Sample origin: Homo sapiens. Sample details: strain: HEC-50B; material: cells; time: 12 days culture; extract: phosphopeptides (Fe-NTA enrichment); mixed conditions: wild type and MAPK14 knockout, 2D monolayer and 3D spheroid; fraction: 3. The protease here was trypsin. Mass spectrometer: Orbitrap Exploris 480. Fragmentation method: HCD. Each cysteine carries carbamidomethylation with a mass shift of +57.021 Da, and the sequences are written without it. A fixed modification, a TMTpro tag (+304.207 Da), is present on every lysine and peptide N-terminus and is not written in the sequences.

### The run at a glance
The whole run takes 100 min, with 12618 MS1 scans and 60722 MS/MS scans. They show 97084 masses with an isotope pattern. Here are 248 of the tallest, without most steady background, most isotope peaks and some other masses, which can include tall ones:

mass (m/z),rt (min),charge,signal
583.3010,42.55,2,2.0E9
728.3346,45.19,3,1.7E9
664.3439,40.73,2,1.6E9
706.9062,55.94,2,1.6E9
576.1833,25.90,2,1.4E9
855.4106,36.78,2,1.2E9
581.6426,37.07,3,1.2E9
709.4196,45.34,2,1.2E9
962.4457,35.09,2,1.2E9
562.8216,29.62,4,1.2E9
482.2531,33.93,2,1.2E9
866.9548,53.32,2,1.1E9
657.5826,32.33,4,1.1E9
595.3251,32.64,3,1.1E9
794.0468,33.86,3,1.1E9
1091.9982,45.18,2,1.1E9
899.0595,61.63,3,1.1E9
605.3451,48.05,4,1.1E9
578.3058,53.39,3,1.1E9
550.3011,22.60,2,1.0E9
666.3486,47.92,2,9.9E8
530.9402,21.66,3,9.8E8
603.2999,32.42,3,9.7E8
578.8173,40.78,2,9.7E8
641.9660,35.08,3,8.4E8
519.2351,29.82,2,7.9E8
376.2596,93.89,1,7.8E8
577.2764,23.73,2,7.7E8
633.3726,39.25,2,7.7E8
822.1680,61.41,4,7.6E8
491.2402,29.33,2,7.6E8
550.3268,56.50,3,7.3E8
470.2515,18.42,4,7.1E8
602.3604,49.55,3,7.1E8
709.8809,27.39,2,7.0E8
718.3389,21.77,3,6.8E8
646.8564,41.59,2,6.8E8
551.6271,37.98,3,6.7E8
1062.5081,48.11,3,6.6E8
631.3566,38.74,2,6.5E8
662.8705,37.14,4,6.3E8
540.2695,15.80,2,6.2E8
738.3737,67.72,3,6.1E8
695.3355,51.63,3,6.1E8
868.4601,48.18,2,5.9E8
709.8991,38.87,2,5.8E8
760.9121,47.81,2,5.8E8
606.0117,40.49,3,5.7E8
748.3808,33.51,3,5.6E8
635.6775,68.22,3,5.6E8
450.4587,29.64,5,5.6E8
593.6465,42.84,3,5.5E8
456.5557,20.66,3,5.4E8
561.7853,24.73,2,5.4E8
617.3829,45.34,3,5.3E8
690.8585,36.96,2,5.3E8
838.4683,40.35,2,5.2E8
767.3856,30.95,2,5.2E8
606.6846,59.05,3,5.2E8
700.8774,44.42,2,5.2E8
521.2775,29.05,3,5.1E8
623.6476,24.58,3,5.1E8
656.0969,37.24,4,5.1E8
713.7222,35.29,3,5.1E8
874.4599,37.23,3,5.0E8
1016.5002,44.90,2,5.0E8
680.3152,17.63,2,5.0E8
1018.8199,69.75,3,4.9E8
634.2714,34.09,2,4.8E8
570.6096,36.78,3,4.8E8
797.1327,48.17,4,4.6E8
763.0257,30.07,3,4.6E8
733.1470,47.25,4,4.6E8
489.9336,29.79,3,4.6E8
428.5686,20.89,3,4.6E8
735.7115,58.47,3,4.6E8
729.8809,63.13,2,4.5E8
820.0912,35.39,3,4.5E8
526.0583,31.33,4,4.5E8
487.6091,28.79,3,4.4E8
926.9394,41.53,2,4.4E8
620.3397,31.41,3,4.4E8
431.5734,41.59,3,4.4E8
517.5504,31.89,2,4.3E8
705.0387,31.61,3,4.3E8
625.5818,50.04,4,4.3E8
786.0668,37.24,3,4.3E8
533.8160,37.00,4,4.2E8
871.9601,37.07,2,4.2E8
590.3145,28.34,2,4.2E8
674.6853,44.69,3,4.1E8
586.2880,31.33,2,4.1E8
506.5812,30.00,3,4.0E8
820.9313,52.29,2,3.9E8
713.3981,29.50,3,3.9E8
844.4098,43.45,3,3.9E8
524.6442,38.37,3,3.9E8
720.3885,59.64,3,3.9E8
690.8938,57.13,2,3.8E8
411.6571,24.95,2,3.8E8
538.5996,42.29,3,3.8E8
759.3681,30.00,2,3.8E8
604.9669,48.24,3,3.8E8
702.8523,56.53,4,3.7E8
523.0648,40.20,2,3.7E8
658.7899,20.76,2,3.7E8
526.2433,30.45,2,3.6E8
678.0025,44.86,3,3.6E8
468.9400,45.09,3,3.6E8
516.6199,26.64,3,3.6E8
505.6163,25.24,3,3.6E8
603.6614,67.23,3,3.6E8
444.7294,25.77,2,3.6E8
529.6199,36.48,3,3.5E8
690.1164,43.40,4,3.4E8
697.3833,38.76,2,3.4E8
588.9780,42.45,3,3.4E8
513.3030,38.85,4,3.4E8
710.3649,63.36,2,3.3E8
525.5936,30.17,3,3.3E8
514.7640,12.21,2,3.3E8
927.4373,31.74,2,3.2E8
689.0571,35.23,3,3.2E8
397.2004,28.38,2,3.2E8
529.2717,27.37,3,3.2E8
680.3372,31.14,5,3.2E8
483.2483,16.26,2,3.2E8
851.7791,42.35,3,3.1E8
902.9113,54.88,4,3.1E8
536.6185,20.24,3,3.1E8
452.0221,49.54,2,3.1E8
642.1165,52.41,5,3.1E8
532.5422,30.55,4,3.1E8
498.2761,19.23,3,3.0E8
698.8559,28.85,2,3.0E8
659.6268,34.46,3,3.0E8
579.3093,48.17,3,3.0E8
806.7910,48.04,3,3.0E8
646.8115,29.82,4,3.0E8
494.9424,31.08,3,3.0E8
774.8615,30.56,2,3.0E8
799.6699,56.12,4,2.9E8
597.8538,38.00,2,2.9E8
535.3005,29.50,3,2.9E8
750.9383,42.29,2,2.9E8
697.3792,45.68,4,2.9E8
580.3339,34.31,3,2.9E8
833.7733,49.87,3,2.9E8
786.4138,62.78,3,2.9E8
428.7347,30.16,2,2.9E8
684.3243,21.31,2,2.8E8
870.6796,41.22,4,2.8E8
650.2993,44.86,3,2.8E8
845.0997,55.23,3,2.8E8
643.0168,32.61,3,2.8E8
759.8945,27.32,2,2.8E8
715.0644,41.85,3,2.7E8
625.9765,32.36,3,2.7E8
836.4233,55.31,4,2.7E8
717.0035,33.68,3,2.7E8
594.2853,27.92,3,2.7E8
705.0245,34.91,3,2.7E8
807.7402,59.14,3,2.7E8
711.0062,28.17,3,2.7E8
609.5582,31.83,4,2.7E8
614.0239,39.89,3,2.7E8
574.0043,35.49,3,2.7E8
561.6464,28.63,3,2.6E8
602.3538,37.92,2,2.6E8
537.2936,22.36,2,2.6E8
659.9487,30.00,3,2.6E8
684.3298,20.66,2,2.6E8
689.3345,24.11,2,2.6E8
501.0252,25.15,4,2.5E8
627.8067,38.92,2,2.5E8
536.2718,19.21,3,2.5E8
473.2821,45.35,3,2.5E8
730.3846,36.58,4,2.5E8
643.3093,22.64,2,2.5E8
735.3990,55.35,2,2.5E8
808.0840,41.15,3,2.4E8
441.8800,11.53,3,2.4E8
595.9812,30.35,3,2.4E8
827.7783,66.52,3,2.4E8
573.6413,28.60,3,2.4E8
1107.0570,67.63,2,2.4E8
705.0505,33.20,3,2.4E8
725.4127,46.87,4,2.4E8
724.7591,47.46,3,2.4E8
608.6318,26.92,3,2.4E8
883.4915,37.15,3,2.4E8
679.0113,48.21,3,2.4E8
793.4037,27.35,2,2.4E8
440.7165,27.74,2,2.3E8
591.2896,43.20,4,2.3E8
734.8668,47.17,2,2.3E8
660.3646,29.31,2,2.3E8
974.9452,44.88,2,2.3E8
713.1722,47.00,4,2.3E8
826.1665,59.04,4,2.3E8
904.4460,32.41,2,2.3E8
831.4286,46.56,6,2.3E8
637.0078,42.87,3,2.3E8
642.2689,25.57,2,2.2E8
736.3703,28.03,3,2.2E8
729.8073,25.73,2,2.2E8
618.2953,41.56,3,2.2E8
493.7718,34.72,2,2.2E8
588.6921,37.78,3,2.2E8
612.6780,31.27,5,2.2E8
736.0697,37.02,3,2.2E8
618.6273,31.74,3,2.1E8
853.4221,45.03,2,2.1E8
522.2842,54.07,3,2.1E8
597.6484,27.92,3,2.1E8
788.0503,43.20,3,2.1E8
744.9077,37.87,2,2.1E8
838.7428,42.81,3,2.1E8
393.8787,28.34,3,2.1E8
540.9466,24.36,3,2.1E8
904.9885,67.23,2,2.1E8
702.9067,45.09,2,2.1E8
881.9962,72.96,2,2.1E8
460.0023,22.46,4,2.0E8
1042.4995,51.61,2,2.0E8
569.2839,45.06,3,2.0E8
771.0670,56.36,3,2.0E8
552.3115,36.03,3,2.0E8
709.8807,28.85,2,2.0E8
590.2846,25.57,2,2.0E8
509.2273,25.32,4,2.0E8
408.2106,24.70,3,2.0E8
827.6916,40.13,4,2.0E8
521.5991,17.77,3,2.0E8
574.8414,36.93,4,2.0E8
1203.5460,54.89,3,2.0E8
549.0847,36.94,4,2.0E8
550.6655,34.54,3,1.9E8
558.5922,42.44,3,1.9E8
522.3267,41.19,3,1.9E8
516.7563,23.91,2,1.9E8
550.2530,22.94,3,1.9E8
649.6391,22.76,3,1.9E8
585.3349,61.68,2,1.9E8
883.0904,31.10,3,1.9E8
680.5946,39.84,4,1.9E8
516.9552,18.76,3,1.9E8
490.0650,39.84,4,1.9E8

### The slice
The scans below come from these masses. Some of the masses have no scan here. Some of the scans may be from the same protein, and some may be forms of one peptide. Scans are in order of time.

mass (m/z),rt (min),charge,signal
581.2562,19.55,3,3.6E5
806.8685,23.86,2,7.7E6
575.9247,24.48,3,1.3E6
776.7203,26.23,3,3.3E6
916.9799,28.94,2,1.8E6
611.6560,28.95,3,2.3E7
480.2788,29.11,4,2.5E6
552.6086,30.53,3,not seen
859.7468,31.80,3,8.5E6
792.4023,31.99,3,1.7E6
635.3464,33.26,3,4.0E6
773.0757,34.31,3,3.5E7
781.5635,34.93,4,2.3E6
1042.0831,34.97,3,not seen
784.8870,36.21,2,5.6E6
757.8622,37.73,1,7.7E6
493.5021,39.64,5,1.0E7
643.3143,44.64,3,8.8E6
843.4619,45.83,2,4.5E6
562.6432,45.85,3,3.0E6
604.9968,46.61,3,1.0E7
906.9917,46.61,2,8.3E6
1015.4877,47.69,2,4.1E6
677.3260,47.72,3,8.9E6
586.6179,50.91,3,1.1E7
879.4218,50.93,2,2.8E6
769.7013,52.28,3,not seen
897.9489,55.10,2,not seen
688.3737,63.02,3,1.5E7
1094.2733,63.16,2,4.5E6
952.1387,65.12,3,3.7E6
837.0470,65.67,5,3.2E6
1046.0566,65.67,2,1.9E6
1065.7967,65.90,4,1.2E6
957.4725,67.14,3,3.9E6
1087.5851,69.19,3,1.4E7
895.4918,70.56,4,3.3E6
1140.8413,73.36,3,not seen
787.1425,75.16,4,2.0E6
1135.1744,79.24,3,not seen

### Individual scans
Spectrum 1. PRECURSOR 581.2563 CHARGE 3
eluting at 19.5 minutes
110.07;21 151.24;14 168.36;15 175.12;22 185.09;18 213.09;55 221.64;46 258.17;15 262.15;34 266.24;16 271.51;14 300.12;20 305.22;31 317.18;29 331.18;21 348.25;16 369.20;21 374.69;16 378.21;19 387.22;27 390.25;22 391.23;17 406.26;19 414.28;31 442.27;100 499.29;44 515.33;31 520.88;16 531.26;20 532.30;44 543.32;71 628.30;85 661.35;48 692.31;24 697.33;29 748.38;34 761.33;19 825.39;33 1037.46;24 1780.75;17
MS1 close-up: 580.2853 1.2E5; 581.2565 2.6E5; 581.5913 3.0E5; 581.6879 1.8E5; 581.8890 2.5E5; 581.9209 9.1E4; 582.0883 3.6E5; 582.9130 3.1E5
Fragment assignments: 175.12 is y1 +R, 262.15 is y2 +S, 692.31 is y6, 442.27 is b1 +H, 221.64 is b1++, 543.32 is b2 +T, 378.21 is b4++ +PD, 531.26 is y5-CH4SO, 628.30 is y6-CH4SO, 761.33 is y7-H3PO4, 369.20 is b4-H2O++, 414.28 is a1, 515.33 is a2, 110.07 is immonium H, 305.22 is intact tag
Peptide call: HTPDQS(ph)PGM(ox)ESR (98%)
Protein: G protein-regulated inducer of neurite outgrowth 1 (GPRIN1, Q7Z2K8)

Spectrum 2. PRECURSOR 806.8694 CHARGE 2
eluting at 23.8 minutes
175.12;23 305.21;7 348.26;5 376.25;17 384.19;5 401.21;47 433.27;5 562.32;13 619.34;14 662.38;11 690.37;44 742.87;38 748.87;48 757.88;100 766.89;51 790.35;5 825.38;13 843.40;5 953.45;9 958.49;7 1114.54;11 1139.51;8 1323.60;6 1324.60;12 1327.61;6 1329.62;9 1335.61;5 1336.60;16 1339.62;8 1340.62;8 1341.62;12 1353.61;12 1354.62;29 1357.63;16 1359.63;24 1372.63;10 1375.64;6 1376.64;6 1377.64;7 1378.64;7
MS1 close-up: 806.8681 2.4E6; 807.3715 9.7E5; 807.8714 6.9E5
Fragment assignments: 175.12 is y1 +R, 401.21 is y3 +PE, 376.25 is b1 +A, 433.27 is b2 +G, 562.32 is b3 +E, 619.34 is b4 +G, 690.37 is b5 +A, 958.49 is b9, 384.19 is y3-NH3, 825.38 is y9-H3PO4, 953.45 is y11-H3PO4, 1139.51 is y13-H3PO4, 1114.54 is b11-H3PO4, 348.26 is a1, 662.38 is a5, 757.88 is parent-H3PO4++, 305.21 is intact tag
Peptide call: AGEGAPGGGSS(ph)PER (95%); alternatively AGEGAPGGGS(ph)SPER (5%)
Protein: Proline and serine-rich protein 2 (PROSER2, Q86WR7)

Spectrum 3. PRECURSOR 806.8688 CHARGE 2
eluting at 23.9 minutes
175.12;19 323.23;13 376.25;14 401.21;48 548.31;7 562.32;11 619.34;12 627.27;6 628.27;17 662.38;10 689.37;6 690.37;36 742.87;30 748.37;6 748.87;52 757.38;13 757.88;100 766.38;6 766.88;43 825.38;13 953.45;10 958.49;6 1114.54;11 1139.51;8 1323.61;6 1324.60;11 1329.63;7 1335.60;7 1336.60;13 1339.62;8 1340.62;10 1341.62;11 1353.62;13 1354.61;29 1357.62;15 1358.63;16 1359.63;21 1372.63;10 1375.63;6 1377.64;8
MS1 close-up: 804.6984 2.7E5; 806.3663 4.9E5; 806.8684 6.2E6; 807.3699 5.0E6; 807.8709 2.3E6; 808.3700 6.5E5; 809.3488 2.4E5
The same precursor as scan 2 and at about the same time. Recurring here: that scan's b1, b3, b4, b5, b9, y1 and y3.
Fragment assignments: 175.12 is y1 +R, 401.21 is y3 +PE, 376.25 is b1 +A, 562.32 is b3 +GE, 619.34 is b4 +G, 690.37 is b5 +A, 958.49 is b9, 825.38 is y9-H3PO4, 953.45 is y11-H3PO4, 1139.51 is y13-H3PO4, 1114.54 is b11-H3PO4, 662.38 is a5, 757.88 is parent-H3PO4++
Peptide call: AGEGAPGGGSS(ph)PER (95%); alternatively AGEGAPGGGS(ph)SPER (5%)
Protein: Proline and serine-rich protein 2 (PROSER2, Q86WR7)

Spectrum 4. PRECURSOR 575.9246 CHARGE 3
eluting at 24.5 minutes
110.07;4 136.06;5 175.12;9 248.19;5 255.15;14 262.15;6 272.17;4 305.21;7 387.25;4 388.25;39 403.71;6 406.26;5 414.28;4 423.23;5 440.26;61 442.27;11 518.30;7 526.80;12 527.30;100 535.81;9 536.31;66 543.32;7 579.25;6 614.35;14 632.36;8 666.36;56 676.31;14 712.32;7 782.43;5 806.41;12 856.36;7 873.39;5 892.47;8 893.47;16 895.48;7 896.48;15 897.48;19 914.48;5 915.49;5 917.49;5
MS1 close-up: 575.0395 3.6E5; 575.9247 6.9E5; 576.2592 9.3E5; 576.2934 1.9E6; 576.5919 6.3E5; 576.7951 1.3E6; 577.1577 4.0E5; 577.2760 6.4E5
Compared with scan 1, this peptide measures about 16.00 Da lighter. The peaks in common include scan 1's b1, b2, y1 and y2. Moved by the same mass: scan 1's y6 to 676.31.
Fragment assignments: 175.12 is y1 +R, 262.15 is y2 +S, 579.25 is y5 +GME, 676.31 is y6 +P, 442.27 is b1 +H, 543.32 is b2 +T, 873.39 is y8-H3PO4, 414.28 is a1, 110.07 is immonium H, 305.21 is intact tag
Peptide call: HTPDQS(ph)PGMESR (90%)
Protein: G protein-regulated inducer of neurite outgrowth 1 (GPRIN1, Q7Z2K8)

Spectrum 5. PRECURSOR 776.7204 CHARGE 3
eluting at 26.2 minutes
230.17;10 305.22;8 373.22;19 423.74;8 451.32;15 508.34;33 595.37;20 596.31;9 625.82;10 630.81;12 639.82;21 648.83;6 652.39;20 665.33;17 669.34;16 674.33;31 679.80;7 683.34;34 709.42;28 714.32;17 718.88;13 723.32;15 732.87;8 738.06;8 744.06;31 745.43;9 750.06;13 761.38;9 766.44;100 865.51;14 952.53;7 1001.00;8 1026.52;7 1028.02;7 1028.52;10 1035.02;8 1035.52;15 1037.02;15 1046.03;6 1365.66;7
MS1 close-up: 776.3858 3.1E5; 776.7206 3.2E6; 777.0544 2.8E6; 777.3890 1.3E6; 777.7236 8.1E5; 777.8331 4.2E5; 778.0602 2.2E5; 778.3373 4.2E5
Fragment assignments: 451.32 is y1 +K, 508.34 is y2 +G, 595.37 is y3 +S, 652.39 is y4 +G, 709.42 is y5 +G, 766.44 is y6 +G, 865.51 is y7 +V, 952.53 is y8 +S, 745.43 is b4-H3PO4, 373.22 is b4-H3PO4++, 423.74 is b5-H3PO4++, 596.31 is b10-H3PO4++, 639.82 is b11-H3PO4++, 679.80 is b11-H2O++, 1365.66 is b12-H3PO4, 683.34 is b12-H3PO4++, 723.32 is b12-H2O++, 732.87 is b13-H3PO4++, 761.38 is b14-H3PO4++, 744.06 is parent-H3PO4+++, 305.22 is intact tag
Peptide call: RTNS(ph)TGGSSGSSVGGGSGK (80%); alternatively RT(ph)NSTGGSSGSSVGGGSGK (15%)
Protein: ELKS/Rab6-interacting/CAST family member 1 (ERC1, Q8IUD2)

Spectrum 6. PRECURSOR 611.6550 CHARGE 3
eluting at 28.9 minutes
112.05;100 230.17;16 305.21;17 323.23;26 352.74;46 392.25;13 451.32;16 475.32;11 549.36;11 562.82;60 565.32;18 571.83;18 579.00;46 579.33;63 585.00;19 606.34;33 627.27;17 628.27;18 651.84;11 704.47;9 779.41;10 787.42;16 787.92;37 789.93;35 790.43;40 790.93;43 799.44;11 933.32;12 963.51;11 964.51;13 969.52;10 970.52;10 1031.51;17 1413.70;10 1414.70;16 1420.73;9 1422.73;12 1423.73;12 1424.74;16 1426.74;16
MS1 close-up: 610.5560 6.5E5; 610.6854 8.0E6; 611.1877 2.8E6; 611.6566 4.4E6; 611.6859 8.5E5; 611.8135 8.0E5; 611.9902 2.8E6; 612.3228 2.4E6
Fragment assignments: 451.32 is y1 +K, 704.47 is y3 +PR, 352.74 is y3++, 392.25 is b1 +S, 606.34 is b3 +VD, 565.32 is y9-H3PO4++, 1031.51 is b9-H3PO4, 579.00 is parent-H3PO4+++, 305.21 is intact tag, 579.33 is parent-H3PO4+++ isotope
Peptide call: SVDQGGGGS(ph)PRK (90%)
Protein: Ubiquitin carboxyl-terminal hydrolase 24 (USP24, Q9UPU5)

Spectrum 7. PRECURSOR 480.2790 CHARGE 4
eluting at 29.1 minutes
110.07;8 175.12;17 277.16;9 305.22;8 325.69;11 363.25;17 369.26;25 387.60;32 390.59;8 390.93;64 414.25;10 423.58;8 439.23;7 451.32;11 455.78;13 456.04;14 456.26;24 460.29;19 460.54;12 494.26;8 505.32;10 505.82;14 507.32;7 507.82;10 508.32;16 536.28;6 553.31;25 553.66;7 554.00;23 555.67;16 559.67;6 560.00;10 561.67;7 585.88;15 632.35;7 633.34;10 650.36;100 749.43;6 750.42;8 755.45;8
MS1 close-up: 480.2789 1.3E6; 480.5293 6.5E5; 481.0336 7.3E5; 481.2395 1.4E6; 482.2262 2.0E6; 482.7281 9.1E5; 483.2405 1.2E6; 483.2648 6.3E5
Fragment assignments: 175.12 is y1 +R, 456.26 is y4 +PPS, 553.31 is y5 +P, 277.16 is y5++, 650.36 is y6 +P, 325.69 is y6++, 369.26 is b1++ +K, 363.25 is b4+++ +PPR, 423.58 is b5+++ +T(ph), 439.23 is y4-NH3, 536.28 is y5-NH3, 632.35 is y6-H2O, 633.34 is y6-NH3, 585.88 is b5-H3PO4++, 455.78 is parent-H3PO4++++, 305.22 is intact tag, 456.04 is parent-H3PO4++++ isotope
Peptide call: KPPRT(ph)PPPPSR (99%)
Protein: Kinase suppressor of Ras 1 (KSR1, Q8IVT5)

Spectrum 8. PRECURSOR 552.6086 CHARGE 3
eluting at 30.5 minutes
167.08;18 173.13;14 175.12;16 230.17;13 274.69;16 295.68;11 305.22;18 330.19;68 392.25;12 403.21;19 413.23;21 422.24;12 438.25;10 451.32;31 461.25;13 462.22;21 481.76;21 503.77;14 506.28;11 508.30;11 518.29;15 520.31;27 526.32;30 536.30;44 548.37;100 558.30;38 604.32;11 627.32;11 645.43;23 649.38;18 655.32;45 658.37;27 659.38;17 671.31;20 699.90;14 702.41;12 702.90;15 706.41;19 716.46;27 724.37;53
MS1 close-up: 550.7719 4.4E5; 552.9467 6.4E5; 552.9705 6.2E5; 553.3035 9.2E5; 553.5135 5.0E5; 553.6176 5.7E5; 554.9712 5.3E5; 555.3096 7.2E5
Fragment assignments: 175.12 is y1 +R, 461.25 is y4 +SAQ, 558.30 is y5 +P, 392.25 is b1 +S, 536.30 is b3 +GS, 649.38 is b4 +L, 706.41 is b5 +G, 627.32 is y6-H3PO4, 724.37 is y7-H3PO4, 518.29 is b3-H2O, 508.30 is a3, 305.22 is intact tag
Peptide call: SGSLGQPS(ph)PSAQR (99%)
Protein: Tensin-1 (TNS1, Q9HBL0)

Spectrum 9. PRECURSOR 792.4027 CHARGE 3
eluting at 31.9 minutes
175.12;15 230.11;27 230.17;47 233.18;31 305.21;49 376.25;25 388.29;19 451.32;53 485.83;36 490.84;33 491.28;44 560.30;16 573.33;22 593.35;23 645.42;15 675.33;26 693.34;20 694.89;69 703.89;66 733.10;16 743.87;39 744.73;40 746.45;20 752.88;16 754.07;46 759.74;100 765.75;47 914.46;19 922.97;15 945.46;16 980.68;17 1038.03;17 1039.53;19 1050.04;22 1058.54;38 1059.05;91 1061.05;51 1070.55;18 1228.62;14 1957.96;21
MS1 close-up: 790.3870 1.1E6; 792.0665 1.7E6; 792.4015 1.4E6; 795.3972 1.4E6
Fragment assignments: 451.32 is y1 +K, 485.83 is y3++ +SK, 376.25 is b1 +A, 491.28 is b2 +D, 693.34 is b4 +SD, 560.30 is b3-H2O, 675.33 is b4-H2O, 759.74 is parent-H3PO4+++, 305.21 is intact tag
Peptide call: ADSDAAS(ph)SGGSDSKK (40%); alternatively ADSDAASS(ph)GGSDSKK (20%); alternatively ADS(ph)DAASSGGSDSKK (15%); alternatively ADSDAASSGGS(ph)DSKK (10%)
Protein: Mediator of RNA polymerase II transcription subunit 26 (MED26, O95402)

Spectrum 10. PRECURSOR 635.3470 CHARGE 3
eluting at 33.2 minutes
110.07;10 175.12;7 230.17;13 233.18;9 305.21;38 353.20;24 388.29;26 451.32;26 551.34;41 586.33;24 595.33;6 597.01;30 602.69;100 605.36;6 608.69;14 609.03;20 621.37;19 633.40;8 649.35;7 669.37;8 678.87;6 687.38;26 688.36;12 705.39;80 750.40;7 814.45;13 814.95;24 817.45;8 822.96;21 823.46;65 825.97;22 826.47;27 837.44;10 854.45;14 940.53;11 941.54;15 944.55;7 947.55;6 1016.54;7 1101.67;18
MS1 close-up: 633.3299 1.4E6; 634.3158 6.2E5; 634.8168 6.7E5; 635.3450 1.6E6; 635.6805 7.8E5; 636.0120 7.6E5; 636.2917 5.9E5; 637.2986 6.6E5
Fragment assignments: 451.32 is y1 +K, 705.39 is b3 +RED, 353.20 is b3++, 1101.67 is y8-H3PO4, 551.34 is y8-H3PO4++, 687.38 is b3-H2O, 688.36 is b3-NH3, 602.69 is parent-H3PO4+++, 305.21 is intact tag
Peptide call: REDPISAGS(ph)RK (40%); alternatively REDPIS(ph)AGSRK (20%)
Protein: G protein-regulated inducer of neurite outgrowth 1 (GPRIN1, Q7Z2K8), if the peptide is right

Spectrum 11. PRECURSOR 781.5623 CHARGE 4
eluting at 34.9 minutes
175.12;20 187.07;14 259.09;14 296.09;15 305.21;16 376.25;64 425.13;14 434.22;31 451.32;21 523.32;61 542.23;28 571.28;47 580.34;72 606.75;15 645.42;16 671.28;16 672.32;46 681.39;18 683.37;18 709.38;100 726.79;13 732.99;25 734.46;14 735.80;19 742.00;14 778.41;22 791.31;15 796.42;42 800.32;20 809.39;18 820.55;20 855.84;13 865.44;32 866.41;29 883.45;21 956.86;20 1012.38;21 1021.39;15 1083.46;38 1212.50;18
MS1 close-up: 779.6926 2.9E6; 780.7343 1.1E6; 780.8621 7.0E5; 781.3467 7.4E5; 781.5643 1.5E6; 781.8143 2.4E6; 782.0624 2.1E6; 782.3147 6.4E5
Fragment assignments: 175.12 is y1 +R, 434.22 is y3 +CV, 571.28 is y4 +H, 672.32 is y5 +T, 809.39 is y6 +H, 866.41 is y7 +G, 1083.46 is y9 +GC, 542.23 is y9++, 1212.50 is y10 +E, 606.75 is y10++, 671.28 is y11++ +E, 735.80 is y12++ +E, 800.32 is y13++ +E, 376.25 is b1 +A, 523.32 is b2 +F, 580.34 is b3 +G, 709.38 is b4 +E, 796.42 is b5 +S, 883.45 is b6 +S, 726.79 is y12-H2O++, 791.31 is y13-H2O++, 855.84 is y14-H2O++, 956.86 is y16-H3PO4++, 1021.39 is y17-H3PO4++, 778.41 is b5-H2O, 865.44 is b6-H2O, 681.39 is a4, 187.07 is internal GE, 259.09 is internal EE, 305.21 is intact tag
Peptide call: AFGESSTES(ph)DEEEEEGCGHTHCVR (98%)
Protein: E3 ubiquitin-protein ligase PPP1R11 (PPP1R11, O60927)

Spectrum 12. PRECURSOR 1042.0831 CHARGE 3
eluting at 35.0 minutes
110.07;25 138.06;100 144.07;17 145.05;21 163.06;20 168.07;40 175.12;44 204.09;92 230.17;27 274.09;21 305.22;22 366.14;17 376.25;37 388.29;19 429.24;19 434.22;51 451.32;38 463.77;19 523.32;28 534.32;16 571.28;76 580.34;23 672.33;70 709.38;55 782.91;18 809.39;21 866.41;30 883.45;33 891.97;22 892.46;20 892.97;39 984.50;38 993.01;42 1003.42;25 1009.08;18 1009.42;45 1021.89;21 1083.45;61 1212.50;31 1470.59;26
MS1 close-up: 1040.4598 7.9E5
Fragment assignments: 175.12 is y1 +R, 434.22 is y3 +CV, 571.28 is y4 +H, 672.33 is y5 +T, 809.39 is y6 +H, 866.41 is y7 +G, 1083.45 is y9 +GC, 1212.50 is y10 +E, 1470.59 is y12 +EE, 376.25 is b1 +A, 523.32 is b2 +F, 580.34 is b3 +G, 709.38 is b4 +E, 883.45 is b6 +SS, 984.50 is b7 +T, 1009.42 is y8-NH3, 1009.08 is parent-H3PO4+++, 110.07 is immonium H, 305.22 is intact tag
Peptide call: AFGESSTES(ph)DEEEEEGCGHTHCVR with an M+1 precursor (90%)
Protein: E3 ubiquitin-protein ligase PPP1R11 (PPP1R11, O60927)

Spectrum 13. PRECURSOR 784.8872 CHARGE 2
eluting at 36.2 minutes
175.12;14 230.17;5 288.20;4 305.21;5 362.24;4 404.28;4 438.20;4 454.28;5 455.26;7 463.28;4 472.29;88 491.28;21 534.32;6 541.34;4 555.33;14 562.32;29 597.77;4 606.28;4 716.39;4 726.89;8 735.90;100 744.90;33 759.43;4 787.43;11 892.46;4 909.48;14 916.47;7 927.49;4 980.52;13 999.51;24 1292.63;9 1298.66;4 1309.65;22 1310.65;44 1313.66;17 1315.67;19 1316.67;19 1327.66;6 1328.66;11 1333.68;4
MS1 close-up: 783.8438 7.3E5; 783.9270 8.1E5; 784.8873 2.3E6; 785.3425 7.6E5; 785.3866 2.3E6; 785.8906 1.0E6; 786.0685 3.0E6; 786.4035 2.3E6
Fragment assignments: 175.12 is y1 +R, 288.20 is y2 +L, 472.29 is y4 +PS, 362.24 is b1 +G, 491.28 is b2 +E, 562.32 is b3 +A, 716.39 is b5 +PG, 787.43 is b6 +A, 916.47 is b7 +E, 454.28 is y4-H2O, 455.26 is y4-NH3, 555.33 is y5-H3PO4, 909.48 is y9-H3PO4, 980.52 is y10-H3PO4, 999.51 is b8-H3PO4, 463.28 is a2, 534.32 is a3, 759.43 is a6, 735.90 is parent-H3PO4++, 305.21 is intact tag
Peptide call: GEAPGAET(ph)PSLR (99%)
Protein: Transmembrane and ubiquitin-like domain-containing protein 1 (TMUB1, Q9BVT8)

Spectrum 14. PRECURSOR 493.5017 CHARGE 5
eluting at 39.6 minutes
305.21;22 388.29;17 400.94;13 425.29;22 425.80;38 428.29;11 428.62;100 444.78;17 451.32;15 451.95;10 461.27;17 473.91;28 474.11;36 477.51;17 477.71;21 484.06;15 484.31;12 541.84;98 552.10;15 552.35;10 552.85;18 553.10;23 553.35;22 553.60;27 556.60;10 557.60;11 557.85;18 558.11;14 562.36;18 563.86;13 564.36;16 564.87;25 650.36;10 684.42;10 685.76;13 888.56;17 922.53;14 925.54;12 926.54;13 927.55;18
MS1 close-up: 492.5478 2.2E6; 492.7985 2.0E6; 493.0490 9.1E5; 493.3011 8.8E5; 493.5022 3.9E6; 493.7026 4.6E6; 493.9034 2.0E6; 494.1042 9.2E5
Fragment assignments: 451.32 is y1 +K, 888.56 is y5, 444.78 is y5++, 541.84 is y7++ +PP, 425.80 is b2++ +LK, 400.94 is b5+++ +PPR, 461.27 is b6+++ +T(ph), 484.31 is y6-H2O++, 473.91 is parent-H3PO4^5, 305.21 is intact tag, 474.11 is parent-H3PO4^5 isotope
Peptide call: LKPPRT(ph)PPPPSRK (90%)
Protein: Kinase suppressor of Ras 1 (KSR1, Q8IVT5)

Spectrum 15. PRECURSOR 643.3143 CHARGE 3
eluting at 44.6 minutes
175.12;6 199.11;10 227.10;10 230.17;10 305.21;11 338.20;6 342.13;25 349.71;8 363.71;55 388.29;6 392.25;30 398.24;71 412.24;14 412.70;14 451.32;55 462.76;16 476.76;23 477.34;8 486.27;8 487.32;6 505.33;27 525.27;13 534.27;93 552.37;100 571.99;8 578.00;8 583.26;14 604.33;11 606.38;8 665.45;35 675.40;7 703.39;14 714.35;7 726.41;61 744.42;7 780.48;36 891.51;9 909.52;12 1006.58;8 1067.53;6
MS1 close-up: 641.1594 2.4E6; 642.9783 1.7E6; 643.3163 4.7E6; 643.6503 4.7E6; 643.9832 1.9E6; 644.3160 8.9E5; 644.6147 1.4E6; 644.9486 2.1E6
Fragment assignments: 175.12 is y1 +R, 486.27 is y4 +PVD, 714.35 is y6 +NN, 604.33 is b3-H3PO4, 703.39 is b4-H3PO4, 305.21 is intact tag
Peptide call: TES(ph)VPSDINNPVDR with an M+1 precursor (55%); alternatively TESVPS(ph)DINNPVDR with an M+1 precursor (10%)
Protein: Kinase suppressor of Ras 1 (KSR1, Q8IVT5), if the peptide is right

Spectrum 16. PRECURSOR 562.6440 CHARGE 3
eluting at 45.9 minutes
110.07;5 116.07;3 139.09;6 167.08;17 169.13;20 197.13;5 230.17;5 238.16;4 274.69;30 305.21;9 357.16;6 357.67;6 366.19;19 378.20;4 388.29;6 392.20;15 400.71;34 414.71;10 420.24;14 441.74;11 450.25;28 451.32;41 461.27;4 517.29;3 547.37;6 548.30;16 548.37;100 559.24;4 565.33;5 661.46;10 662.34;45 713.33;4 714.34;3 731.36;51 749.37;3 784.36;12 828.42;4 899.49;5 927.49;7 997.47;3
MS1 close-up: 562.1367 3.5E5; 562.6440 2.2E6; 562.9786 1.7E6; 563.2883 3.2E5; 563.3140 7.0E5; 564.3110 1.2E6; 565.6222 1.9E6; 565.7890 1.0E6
Fragment assignments: 451.32 is y1 +K, 548.37 is y2 +P, 274.69 is y2++, 661.46 is y3 +L, 420.24 is b1 +D, 548.30 is b2 +Q, 662.34 is b3 +N, 731.36 is b4-H3PO4, 828.42 is b5-H3PO4, 927.49 is b6-H3PO4, 169.13 is internal PV-CO, 197.13 is internal PV, 305.21 is intact tag
Peptide call: DQNS(ph)PVLPK (99%)
Protein: Ubiquitin carboxyl-terminal hydrolase 24 (USP24, Q9UPU5)

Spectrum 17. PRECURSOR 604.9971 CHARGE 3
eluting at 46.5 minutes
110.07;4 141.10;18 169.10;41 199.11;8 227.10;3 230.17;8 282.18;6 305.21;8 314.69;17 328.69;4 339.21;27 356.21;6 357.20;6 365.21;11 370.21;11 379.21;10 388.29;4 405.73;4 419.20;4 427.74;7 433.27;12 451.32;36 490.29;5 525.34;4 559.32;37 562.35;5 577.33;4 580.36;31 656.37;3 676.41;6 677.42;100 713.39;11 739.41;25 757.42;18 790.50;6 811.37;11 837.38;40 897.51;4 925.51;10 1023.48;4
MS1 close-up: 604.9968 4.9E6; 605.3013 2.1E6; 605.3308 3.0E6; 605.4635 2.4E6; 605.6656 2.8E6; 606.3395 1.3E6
Fragment assignments: 451.32 is y1 +K, 580.36 is y2 +E, 677.42 is y3 +P, 339.21 is y3++, 790.50 is y4 +L, 433.27 is b1 +Q, 490.29 is b2 +G, 1023.48 is b7, 562.35 is y2-H2O, 559.32 is b3-H3PO4, 656.37 is b4-H3PO4, 757.42 is b5-H3PO4, 837.38 is b5-H2O, 925.51 is b7-H3PO4, 141.10 is internal PA-CO, 169.10 is internal PA, 199.11 is internal PT, 227.10 is internal PE, 282.18 is internal PAL, 305.21 is intact tag
Peptide call: QGS(ph)PTPALPEK (95%)
Protein: Tensin-1 (TNS1, Q9HBL0)

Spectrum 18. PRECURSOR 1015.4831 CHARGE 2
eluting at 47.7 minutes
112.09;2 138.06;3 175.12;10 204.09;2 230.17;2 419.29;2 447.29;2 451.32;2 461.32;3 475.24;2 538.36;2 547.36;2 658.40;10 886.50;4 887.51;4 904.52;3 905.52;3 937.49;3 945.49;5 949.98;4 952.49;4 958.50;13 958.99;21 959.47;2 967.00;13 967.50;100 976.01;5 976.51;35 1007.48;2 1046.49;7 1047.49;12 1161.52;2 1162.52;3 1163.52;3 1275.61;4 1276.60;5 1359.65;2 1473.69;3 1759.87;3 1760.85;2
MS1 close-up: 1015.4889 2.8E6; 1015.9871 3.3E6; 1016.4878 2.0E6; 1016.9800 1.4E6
Fragment assignments: 175.12 is y1 +R, 1046.49 is y9, 1161.52 is y10 +D, 461.32 is b1 +R, 658.40 is b3-H3PO4, 886.50 is b5-H3PO4, 547.36 is a2, 112.09 is immonium R-NH3, 887.51 is b5-H3PO4 isotope, 1162.52 is y10 isotope, 1163.52 is y10 2nd isotope
Peptide call: RNT(ph)IDSTSSFSQFR (90%)
Protein: CDK5 and ABL1 enzyme substrate 1 (CABLES1, Q8TDN4)

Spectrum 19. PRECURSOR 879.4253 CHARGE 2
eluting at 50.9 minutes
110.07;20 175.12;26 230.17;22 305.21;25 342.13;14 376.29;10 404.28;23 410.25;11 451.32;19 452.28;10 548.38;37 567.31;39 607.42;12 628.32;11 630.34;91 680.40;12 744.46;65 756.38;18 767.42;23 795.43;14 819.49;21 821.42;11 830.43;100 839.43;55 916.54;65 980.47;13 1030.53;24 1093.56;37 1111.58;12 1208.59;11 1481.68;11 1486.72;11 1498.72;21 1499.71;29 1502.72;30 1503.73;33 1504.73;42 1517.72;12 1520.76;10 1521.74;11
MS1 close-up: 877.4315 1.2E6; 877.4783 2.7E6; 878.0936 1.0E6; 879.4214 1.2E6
Fragment assignments: 175.12 is y1 +R, 630.34 is y5, 452.28 is b1 +F, 567.31 is b2 +D, 680.40 is b3 +L, 767.42 is b4 +S, 756.38 is y7-H3PO4, 980.47 is y9-H3PO4, 1093.56 is y10-H3PO4, 1208.59 is y11-H3PO4, 1030.53 is b7-H3PO4, 628.32 is b9-H3PO4++, 830.43 is parent-H3PO4++, 110.07 is immonium H, 305.21 is intact tag
Peptide call: FDLSHGS(ph)PQMVR (99%)
Protein: Kinase suppressor of Ras 1 (KSR1, Q8IVT5)

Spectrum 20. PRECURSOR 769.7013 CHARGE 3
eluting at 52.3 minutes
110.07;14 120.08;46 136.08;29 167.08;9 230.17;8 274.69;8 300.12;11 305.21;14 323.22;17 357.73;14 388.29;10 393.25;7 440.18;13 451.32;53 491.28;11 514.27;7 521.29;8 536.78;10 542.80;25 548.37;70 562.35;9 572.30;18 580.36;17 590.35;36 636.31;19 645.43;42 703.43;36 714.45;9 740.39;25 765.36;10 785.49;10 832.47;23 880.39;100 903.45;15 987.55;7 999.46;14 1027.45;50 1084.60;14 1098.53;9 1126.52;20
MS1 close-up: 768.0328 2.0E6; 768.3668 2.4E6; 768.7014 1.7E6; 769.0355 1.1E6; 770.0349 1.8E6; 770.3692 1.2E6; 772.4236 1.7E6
Fragment assignments: 451.32 is y1 +K, 580.36 is y2 +E, 740.39 is y3 +C, 903.45 is y4 +Y, 491.28 is b2 +GE, 590.35 is b3 +V, 703.43 is b4 +L, 832.47 is b5 +E, 562.35 is a3, 136.08 is immonium Y, 305.21 is intact tag
Peptide call: GEVLEGS(ph)NAYYCEK (99%)
Protein: Ubiquitin carboxyl-terminal hydrolase 24 (USP24, Q9UPU5)

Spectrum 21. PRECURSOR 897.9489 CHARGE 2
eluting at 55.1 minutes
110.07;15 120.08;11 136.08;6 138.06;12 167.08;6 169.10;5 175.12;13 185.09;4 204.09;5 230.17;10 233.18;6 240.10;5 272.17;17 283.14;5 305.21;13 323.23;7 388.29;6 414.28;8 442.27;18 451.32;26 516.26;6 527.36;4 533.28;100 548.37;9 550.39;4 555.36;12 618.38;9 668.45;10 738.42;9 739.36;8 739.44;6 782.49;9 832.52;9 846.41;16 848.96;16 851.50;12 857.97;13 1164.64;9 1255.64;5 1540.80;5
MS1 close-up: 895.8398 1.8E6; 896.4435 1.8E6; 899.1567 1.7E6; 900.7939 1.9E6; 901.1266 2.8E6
Fragment assignments: 175.12 is y1 +R, 533.28 is y4 +PFN, 846.41 is y7 +PTD, 442.27 is b1 +H, 555.36 is b2 +L, 668.45 is b3 +L, 782.49 is b4 +N, 516.26 is y4-NH3, 1255.64 is y11-H3PO4, 851.50 is b5-H3PO4, 1164.64 is b8-H3PO4, 414.28 is a1, 527.36 is a2, 848.96 is parent-H3PO4++, 110.07 is immonium H, 120.08 is immonium F, 305.21 is intact tag
Peptide call: HLLNS(ph)PTDPFNR (99%)
Protein: Ubiquitin conjugation factor E4 B (UBE4B, O95155)

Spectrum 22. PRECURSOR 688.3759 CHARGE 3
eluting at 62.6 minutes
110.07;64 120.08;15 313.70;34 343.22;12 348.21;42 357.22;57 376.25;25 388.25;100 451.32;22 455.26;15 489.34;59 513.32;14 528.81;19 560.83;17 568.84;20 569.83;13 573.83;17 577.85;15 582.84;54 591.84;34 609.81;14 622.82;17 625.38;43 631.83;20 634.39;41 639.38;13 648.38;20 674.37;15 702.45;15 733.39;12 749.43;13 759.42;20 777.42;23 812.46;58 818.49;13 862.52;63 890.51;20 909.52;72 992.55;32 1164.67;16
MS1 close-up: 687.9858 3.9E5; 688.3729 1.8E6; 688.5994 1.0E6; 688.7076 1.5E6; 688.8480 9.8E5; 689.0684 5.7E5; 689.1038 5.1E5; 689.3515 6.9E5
Fragment assignments: 513.32 is y4, 812.46 is y7 +PTT, 909.52 is y8 +P, 455.26 is y8++, 376.25 is b1 +A, 489.34 is b2 +L, 313.70 is b3++ +H, 357.22 is b4++ +S, 992.55 is y9-H3PO4, 348.21 is b4-H2O++, 528.81 is b7-H3PO4++, 110.07 is immonium H, 120.08 is immonium F
Peptide call: ALHSFIT(ph)PPTTPQLR (75%); alternatively ALHS(ph)FITPPTTPQLR (25%)
Protein: Kinase suppressor of Ras 1 (KSR1, Q8IVT5)

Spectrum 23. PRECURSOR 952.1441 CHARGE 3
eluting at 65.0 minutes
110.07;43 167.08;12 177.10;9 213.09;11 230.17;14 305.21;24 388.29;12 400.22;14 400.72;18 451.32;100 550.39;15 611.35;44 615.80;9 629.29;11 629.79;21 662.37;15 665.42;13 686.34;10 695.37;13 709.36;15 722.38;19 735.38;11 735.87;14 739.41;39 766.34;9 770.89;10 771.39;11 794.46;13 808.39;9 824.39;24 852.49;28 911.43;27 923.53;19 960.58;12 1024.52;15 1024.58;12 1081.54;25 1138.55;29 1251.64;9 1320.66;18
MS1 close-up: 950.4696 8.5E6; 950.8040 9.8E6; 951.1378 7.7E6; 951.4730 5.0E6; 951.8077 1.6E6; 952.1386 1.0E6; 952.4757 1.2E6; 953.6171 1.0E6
Fragment assignments: 451.32 is y1 +K, 611.35 is y2 +C, 739.41 is y3 +Q, 852.49 is y4 +I, 923.53 is y5 +A, 1024.58 is y6 +T, 824.39 is b5, 911.43 is b6 +S, 1024.52 is b7 +L, 1081.54 is b8 +G, 1138.55 is b9 +G, 1251.64 is b10 +L, 722.38 is y3-NH3, 1320.66 is b11-H3PO4, 305.21 is intact tag
Peptide call: SESTDSLGGLS(ph)PSEVTAIQCK (85%); alternatively SESTDSLGGLSPS(ph)EVTAIQCK (10%)
Protein: Germinal-center associated nuclear protein (MCM3AP, O60318)

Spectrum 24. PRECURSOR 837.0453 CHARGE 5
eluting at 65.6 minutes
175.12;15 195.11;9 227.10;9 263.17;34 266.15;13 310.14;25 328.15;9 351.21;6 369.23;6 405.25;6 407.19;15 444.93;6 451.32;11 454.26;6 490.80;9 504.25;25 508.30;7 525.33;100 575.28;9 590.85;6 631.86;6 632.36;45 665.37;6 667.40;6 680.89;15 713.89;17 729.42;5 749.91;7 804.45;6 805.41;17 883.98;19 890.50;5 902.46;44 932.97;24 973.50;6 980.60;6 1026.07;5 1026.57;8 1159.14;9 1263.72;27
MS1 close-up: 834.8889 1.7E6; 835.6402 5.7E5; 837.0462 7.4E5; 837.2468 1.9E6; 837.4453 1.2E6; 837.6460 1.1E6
Fragment assignments: 175.12 is y1 +R, 525.33 is y4 +PPR, 263.17 is y4++, 665.37 is y12++, 713.89 is y13++ +P, 1026.07 is y19++, 980.60 is b3 +KQD, 490.80 is b3++, 590.85 is b5++ +AE, 932.97 is b11++, 508.30 is y4-NH3, 1263.72 is b6-H3PO4, 632.36 is b6-H3PO4++, 680.89 is b7-H3PO4++, 729.42 is b8-H3PO4++, 883.98 is b11-H3PO4++, 195.11 is internal PP, 227.10 is internal PE, 266.15 is internal PPA, 310.14 is internal PPD, 328.15 is internal PET, 351.21 is internal PPR, 405.25 is internal PPPL, 407.19 is internal PPPD, 504.25 is internal PPPPD, 575.28 is internal PPDPPA, 1026.57 is y19++ isotope
Peptide call: KQDAET(ph)PPPPDPPAPETLLAPPPLPSTPDPPRR with an M+1 precursor (90%)
Protein: Proline and serine-rich protein 2 (PROSER2, Q86WR7)

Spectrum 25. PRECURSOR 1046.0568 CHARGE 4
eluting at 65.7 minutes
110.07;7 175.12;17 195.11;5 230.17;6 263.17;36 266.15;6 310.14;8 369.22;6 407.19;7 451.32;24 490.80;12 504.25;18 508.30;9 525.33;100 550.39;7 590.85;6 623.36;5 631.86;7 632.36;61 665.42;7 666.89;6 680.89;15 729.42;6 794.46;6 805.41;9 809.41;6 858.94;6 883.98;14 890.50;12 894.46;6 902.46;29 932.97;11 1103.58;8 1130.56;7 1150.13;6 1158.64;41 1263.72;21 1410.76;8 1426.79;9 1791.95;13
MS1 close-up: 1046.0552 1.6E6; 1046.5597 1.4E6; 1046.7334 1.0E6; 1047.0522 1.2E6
Fragment assignments: 175.12 is y1 +R, 525.33 is y4 +PPR, 263.17 is y4++, 1426.79 is y13, 1158.64 is y22++, 490.80 is b3++ +KQD, 590.85 is b5++ +AE, 932.97 is b11++, 508.30 is y4-NH3, 1150.13 is y22-NH3++, 1263.72 is b6-H3PO4, 632.36 is b6-H3PO4++, 680.89 is b7-H3PO4++, 729.42 is b8-H3PO4++, 883.98 is b11-H3PO4++, 195.11 is internal PP, 266.15 is internal PPA, 310.14 is internal PPD, 407.19 is internal PPPD, 504.25 is internal PPPPD
Peptide call: KQDAET(ph)PPPPDPPAPETLLAPPPLPSTPDPPRR with an M+1 precursor (90%)
Protein: Proline and serine-rich protein 2 (PROSER2, Q86WR7)

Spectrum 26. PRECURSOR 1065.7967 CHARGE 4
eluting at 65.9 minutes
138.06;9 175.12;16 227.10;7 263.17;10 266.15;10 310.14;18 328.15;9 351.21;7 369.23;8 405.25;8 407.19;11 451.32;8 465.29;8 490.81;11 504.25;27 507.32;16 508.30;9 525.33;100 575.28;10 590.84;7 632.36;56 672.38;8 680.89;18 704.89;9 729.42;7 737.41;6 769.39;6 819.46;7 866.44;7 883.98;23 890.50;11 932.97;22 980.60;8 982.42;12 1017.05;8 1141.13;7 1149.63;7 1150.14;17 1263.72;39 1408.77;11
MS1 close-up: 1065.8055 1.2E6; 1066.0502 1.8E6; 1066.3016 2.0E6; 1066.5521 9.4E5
Fragment assignments: 175.12 is y1 +R, 525.33 is y4 +PPR, 263.17 is y4++, 737.41 is y6 +PD, 980.60 is b3 +KQD, 490.81 is b3++, 590.84 is b5++ +AE, 932.97 is b11++, 507.32 is y4-H2O, 508.30 is y4-NH3, 1408.77 is y13-H3PO4, 704.89 is y13-H3PO4++, 1149.63 is y22-H3PO4++, 1263.72 is b6-H3PO4, 632.36 is b6-H3PO4++, 680.89 is b7-H3PO4++, 729.42 is b8-H3PO4++, 883.98 is b11-H3PO4++, 227.10 is internal PE, 266.15 is internal PPA, 310.14 is internal PPD, 328.15 is internal PET, 351.21 is internal PPR, 405.25 is internal PPPL, 407.19 is internal PPPD, 504.25 is internal PPPPD, 575.28 is internal PPDPPA, 1150.14 is y22-H3PO4++ isotope
Peptide call: KQDAET(ph)PPPPDPPAPETLLAPPPLPST(ph)PDPPRR (60%); alternatively KQDAET(ph)PPPPDPPAPETLLAPPPLPS(ph)TPDPPRR (30%)
Protein: Proline and serine-rich protein 2 (PROSER2, Q86WR7)

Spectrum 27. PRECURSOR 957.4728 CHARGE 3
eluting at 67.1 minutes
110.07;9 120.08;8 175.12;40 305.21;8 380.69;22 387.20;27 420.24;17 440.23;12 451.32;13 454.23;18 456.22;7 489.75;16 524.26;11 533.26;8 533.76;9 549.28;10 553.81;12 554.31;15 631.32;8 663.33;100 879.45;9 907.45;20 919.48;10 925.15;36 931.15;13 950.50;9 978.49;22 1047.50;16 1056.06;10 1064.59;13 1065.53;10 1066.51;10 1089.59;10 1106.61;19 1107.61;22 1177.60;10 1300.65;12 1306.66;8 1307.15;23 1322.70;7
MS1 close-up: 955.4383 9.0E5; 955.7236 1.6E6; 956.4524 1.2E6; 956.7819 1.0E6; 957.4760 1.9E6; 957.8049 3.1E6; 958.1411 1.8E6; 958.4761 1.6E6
Fragment assignments: 175.12 is y1 +R, 387.20 is y3 +PD, 420.24 is b1 +D, 549.28 is b2 +E, 663.33 is b3 +N, 907.45 is b5 +PF, 978.49 is b6 +A, 456.22 is y4-H3PO4, 1106.61 is y11-H3PO4, 553.81 is y11-H3PO4++, 1047.50 is b7-H2O, 879.45 is a5, 120.08 is immonium F, 305.21 is intact tag, 554.31 is y11-H3PO4++ isotope, 1107.61 is y11-H3PO4 isotope
Peptide call: DENPFASLTATSQPIAAAARS(ph)PDR (90%)
Protein: Ubiquitin conjugation factor E4 B (UBE4B, O95155)

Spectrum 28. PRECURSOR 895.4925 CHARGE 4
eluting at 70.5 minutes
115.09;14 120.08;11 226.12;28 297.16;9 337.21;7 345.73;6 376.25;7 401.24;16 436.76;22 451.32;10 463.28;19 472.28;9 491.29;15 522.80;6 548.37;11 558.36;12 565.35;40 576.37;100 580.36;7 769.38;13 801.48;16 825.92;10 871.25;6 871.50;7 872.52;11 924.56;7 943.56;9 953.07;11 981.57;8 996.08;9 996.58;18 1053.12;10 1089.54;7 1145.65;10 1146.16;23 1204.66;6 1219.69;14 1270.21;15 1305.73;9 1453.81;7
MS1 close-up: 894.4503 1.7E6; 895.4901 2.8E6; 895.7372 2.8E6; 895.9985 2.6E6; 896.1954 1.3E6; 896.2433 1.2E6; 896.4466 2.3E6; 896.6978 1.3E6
Fragment assignments: 565.35 is y5, 981.57 is y8 +PYR, 491.29 is y8++, 376.25 is b1 +A, 463.28 is b2 +S, 576.37 is b3 +L, 801.48 is b5 +PQ, 872.52 is b6 +A, 943.56 is b7 +A, 1204.66 is y11-H3PO4, 996.08 is y16-H3PO4++, 1145.65 is y19-H3PO4++, 558.36 is b3-H2O, 548.37 is a3, 226.12 is internal PQ, 297.16 is internal PQA, 120.08 is immonium F, 996.58 is y16-H3PO4++ isotope, 1146.16 is y19-H3PO4++ isotope
Peptide call: ASLPQAATFGELSGPLKPGS(ph)PYRPPVPR (85%)
Protein: Genetic suppressor element 1 (GSE1, Q14687)

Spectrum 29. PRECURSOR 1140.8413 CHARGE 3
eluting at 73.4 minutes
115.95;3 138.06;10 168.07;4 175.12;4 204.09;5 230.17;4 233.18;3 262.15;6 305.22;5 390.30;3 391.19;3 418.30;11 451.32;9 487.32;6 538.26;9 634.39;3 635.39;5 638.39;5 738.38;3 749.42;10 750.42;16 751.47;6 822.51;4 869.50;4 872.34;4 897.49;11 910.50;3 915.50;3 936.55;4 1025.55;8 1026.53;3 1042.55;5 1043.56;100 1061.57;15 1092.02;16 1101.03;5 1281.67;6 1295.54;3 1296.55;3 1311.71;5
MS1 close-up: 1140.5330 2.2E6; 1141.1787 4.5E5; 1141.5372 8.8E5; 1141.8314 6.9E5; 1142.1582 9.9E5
Fragment assignments: 175.12 is y1 +R, 262.15 is y2 +S, 391.19 is y3 +E, 538.26 is y4 +F, 738.38 is y6 +TV, 638.39 is b3 +YGL, 751.47 is b4 +L, 822.51 is b5 +A, 936.55 is b6 +N, 1281.67 is b9 +TED, 1295.54 is y11-H3PO4, 305.22 is intact tag, 1296.55 is y11-H3PO4 isotope
Peptide call: YGLLANTEDPTEM(ox)ASLDS(ph)DEETVFESR with an M+1 precursor (55%); alternatively YGLLANTEDPTEM(ox)AS(ph)LDSDEETVFESR with an M+1 precursor (20%); alternatively YGLLANTEDPT(ph)EM(ox)ASLDSDEETVFESR with an M+1 precursor (10%)
Protein: Protein FAM174C (FAM174C, Q9BVV8)

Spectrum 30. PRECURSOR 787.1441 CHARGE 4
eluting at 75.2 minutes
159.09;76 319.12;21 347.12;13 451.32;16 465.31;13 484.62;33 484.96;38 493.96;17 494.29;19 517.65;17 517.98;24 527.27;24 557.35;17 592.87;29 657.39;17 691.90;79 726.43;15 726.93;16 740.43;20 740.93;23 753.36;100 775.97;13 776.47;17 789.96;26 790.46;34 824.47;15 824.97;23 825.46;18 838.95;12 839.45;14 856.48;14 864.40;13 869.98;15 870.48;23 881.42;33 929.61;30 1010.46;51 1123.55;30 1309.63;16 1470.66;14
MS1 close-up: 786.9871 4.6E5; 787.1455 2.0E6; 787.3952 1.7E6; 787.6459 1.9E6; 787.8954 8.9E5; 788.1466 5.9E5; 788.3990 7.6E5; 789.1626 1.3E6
Fragment assignments: 527.27 is y4, 753.36 is y6 +PE, 881.42 is y7 +Q, 1010.46 is y8 +E, 1123.55 is y9 +L, 1309.63 is y10 +W, 929.61 is b5, 465.31 is b5++, 557.35 is b7++ +PS, 592.87 is b8++ +A, 657.39 is b9++ +E, 838.95 is b12++ +S(ph)PV, 864.40 is y7-NH3, 691.90 is b10-H3PO4++, 740.43 is b11-H3PO4++, 789.96 is b12-H3PO4++, 869.98 is b13-H3PO4++, 319.12 is internal CW-CO, 347.12 is internal CW, 159.09 is immonium W, 740.93 is b11-H3PO4++ isotope, 790.46 is b12-H3PO4++ isotope, 839.45 is b12++ isotope, 870.48 is b13-H3PO4++ isotope
Peptide call: RLELLPSAES(ph)PVCWLEQPESHQR (99%)
Protein: Mediator of RNA polymerase II transcription subunit 26 (MED26, O95402)

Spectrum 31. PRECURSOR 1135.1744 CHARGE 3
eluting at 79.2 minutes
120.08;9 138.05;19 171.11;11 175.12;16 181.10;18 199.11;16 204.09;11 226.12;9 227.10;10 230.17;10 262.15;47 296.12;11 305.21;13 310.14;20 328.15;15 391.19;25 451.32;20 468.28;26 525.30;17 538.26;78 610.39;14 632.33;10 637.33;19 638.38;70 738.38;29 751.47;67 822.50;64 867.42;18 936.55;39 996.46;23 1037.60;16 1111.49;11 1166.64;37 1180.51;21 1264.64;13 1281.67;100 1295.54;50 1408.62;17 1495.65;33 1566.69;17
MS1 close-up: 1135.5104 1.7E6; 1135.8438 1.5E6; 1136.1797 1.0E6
Fragment assignments: 175.12 is y1 +R, 262.15 is y2 +S, 391.19 is y3 +E, 538.26 is y4 +F, 637.33 is y5 +V, 738.38 is y6 +T, 867.42 is y7 +E, 996.46 is y8 +E, 1111.49 is y9 +D, 468.28 is b1 +Y, 525.30 is b2 +G, 638.38 is b3 +L, 751.47 is b4 +L, 822.50 is b5 +A, 936.55 is b6 +N, 1037.60 is b7 +T, 1166.64 is b8 +E, 1281.67 is b9 +D, 1180.51 is y10-H3PO4, 1295.54 is y11-H3PO4, 1408.62 is y12-H3PO4, 1495.65 is y13-H3PO4, 1566.69 is y14-H3PO4, 1264.64 is b9-NH3, 610.39 is a3, 171.11 is internal GL, 181.10 is internal PT-H2O, 199.11 is internal PT, 310.14 is internal PTE-H2O, 328.15 is internal PTE, 120.08 is immonium F, 305.21 is intact tag
Peptide call: YGLLANTEDPTEMASLDS(ph)DEETVFESR (99%)
Protein: Protein FAM174C (FAM174C, Q9BVV8)

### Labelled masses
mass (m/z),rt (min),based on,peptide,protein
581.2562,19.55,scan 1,HTPDQS(ph)PGM(ox)ESR,GPRIN1
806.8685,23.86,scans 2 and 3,AGEGAPGGGSS(ph)PER (site uncertain),PROSER2
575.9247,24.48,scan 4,HTPDQS(ph)PGMESR,GPRIN1
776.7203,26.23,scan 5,RTNS(ph)TGGSSGSSVGGGSGK (site uncertain),ERC1
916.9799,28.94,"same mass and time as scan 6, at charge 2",SVDQGGGGS(ph)PRK,USP24
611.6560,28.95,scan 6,SVDQGGGGS(ph)PRK,USP24
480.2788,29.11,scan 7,KPPRT(ph)PPPPSR,KSR1
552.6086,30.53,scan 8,SGSLGQPS(ph)PSAQR,TNS1
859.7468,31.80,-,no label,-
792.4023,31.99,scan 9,ADSDAAS(ph)SGGSDSKK (site uncertain),MED26
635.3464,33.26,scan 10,REDPISAGS(ph)RK (only a guess),"GPRIN1, if the peptide is right"
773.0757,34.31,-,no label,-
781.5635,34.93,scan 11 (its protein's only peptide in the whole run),AFGESSTES(ph)DEEEEEGCGHTHCVR,PPP1R11 (rests on one peptide)
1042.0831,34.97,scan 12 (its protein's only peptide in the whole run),AFGESSTES(ph)DEEEEEGCGHTHCVR with an M+1 precursor,PPP1R11 (rests on one peptide)
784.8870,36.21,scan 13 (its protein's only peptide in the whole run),GEAPGAET(ph)PSLR,TMUB1 (rests on one peptide)
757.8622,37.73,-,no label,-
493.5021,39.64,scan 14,LKPPRT(ph)PPPPSRK,KSR1
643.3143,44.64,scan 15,TES(ph)VPSDINNPVDR with an M+1 precursor (uncertain),"KSR1, if the peptide is right"
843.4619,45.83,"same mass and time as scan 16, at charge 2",DQNS(ph)PVLPK,USP24
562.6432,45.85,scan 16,DQNS(ph)PVLPK,USP24
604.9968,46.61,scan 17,QGS(ph)PTPALPEK,TNS1
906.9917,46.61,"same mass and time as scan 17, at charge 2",QGS(ph)PTPALPEK,TNS1
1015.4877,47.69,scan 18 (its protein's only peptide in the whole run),RNT(ph)IDSTSSFSQFR,CABLES1 (rests on one peptide)
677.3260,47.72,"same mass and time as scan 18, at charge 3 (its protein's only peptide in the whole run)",RNT(ph)IDSTSSFSQFR,CABLES1 (rests on one peptide)
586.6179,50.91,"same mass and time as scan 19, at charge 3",FDLSHGS(ph)PQMVR,KSR1
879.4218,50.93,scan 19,FDLSHGS(ph)PQMVR,KSR1
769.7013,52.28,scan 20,GEVLEGS(ph)NAYYCEK,USP24
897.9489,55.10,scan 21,HLLNS(ph)PTDPFNR,UBE4B
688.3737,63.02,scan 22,ALHSFIT(ph)PPTTPQLR (site uncertain),KSR1
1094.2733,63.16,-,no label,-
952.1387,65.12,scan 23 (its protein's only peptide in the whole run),SESTDSLGGLS(ph)PSEVTAIQCK (site uncertain),MCM3AP (rests on one peptide)
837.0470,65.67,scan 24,KQDAET(ph)PPPPDPPAPETLLAPPPLPSTPDPPRR with an M+1 precursor,PROSER2
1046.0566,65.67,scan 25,KQDAET(ph)PPPPDPPAPETLLAPPPLPSTPDPPRR with an M+1 precursor,PROSER2
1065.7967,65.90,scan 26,KQDAET(ph)PPPPDPPAPETLLAPPPLPST(ph)PDPPRR (site uncertain),PROSER2
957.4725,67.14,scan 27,DENPFASLTATSQPIAAAARS(ph)PDR,UBE4B
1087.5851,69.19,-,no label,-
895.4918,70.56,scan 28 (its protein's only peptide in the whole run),ASLPQAATFGELSGPLKPGS(ph)PYRPPVPR,GSE1 (rests on one peptide)
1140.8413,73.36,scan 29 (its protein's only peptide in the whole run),YGLLANTEDPTEM(ox)ASLDS(ph)DEETVFESR with an M+1 precursor (site uncertain),FAM174C (rests on one peptide)
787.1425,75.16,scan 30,RLELLPSAES(ph)PVCWLEQPESHQR,MED26
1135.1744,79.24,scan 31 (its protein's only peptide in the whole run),YGLLANTEDPTEMASLDS(ph)DEETVFESR,FAM174C (rests on one peptide)

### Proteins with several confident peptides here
- Scans 2, 3, 24, 25 and 26: 2 peptides of Proline and serine-rich protein 2 (PROSER2, Q86WR7). These scans cover residues 141-173 and 302-315 of its 435 residues.
- Scans 6, 16 and 20: 3 peptides of Ubiquitin carboxyl-terminal hydrolase 24 (USP24, Q9UPU5). These scans cover residues 1848-1861, 1935-1946 and 2044-2052 of its 2620 residues.
- Scans 7, 14, 19 and 22: 4 peptides of Kinase suppressor of Ras 1 (KSR1, Q8IVT5). These scans cover residues 264-278, 283-295 and 328-339 of its 923 residues. Scan 15 may belong here too.
- Scans 8 and 17: 2 peptides of Tensin-1 (TNS1, Q9HBL0). These scans cover residues 1221-1233 and 1483-1493 of its 1839 residues.
- Scans 9 and 30: 2 peptides of Mediator of RNA polymerase II transcription subunit 26 (MED26, O95402). These scans cover residues 328-350 and 379-393 of its 600 residues.
- Scans 21 and 27: 2 peptides of Ubiquitin conjugation factor E4 B (UBE4B, O95155). These scans cover residues 218-241 and 1261-1272 of its 1302 residues.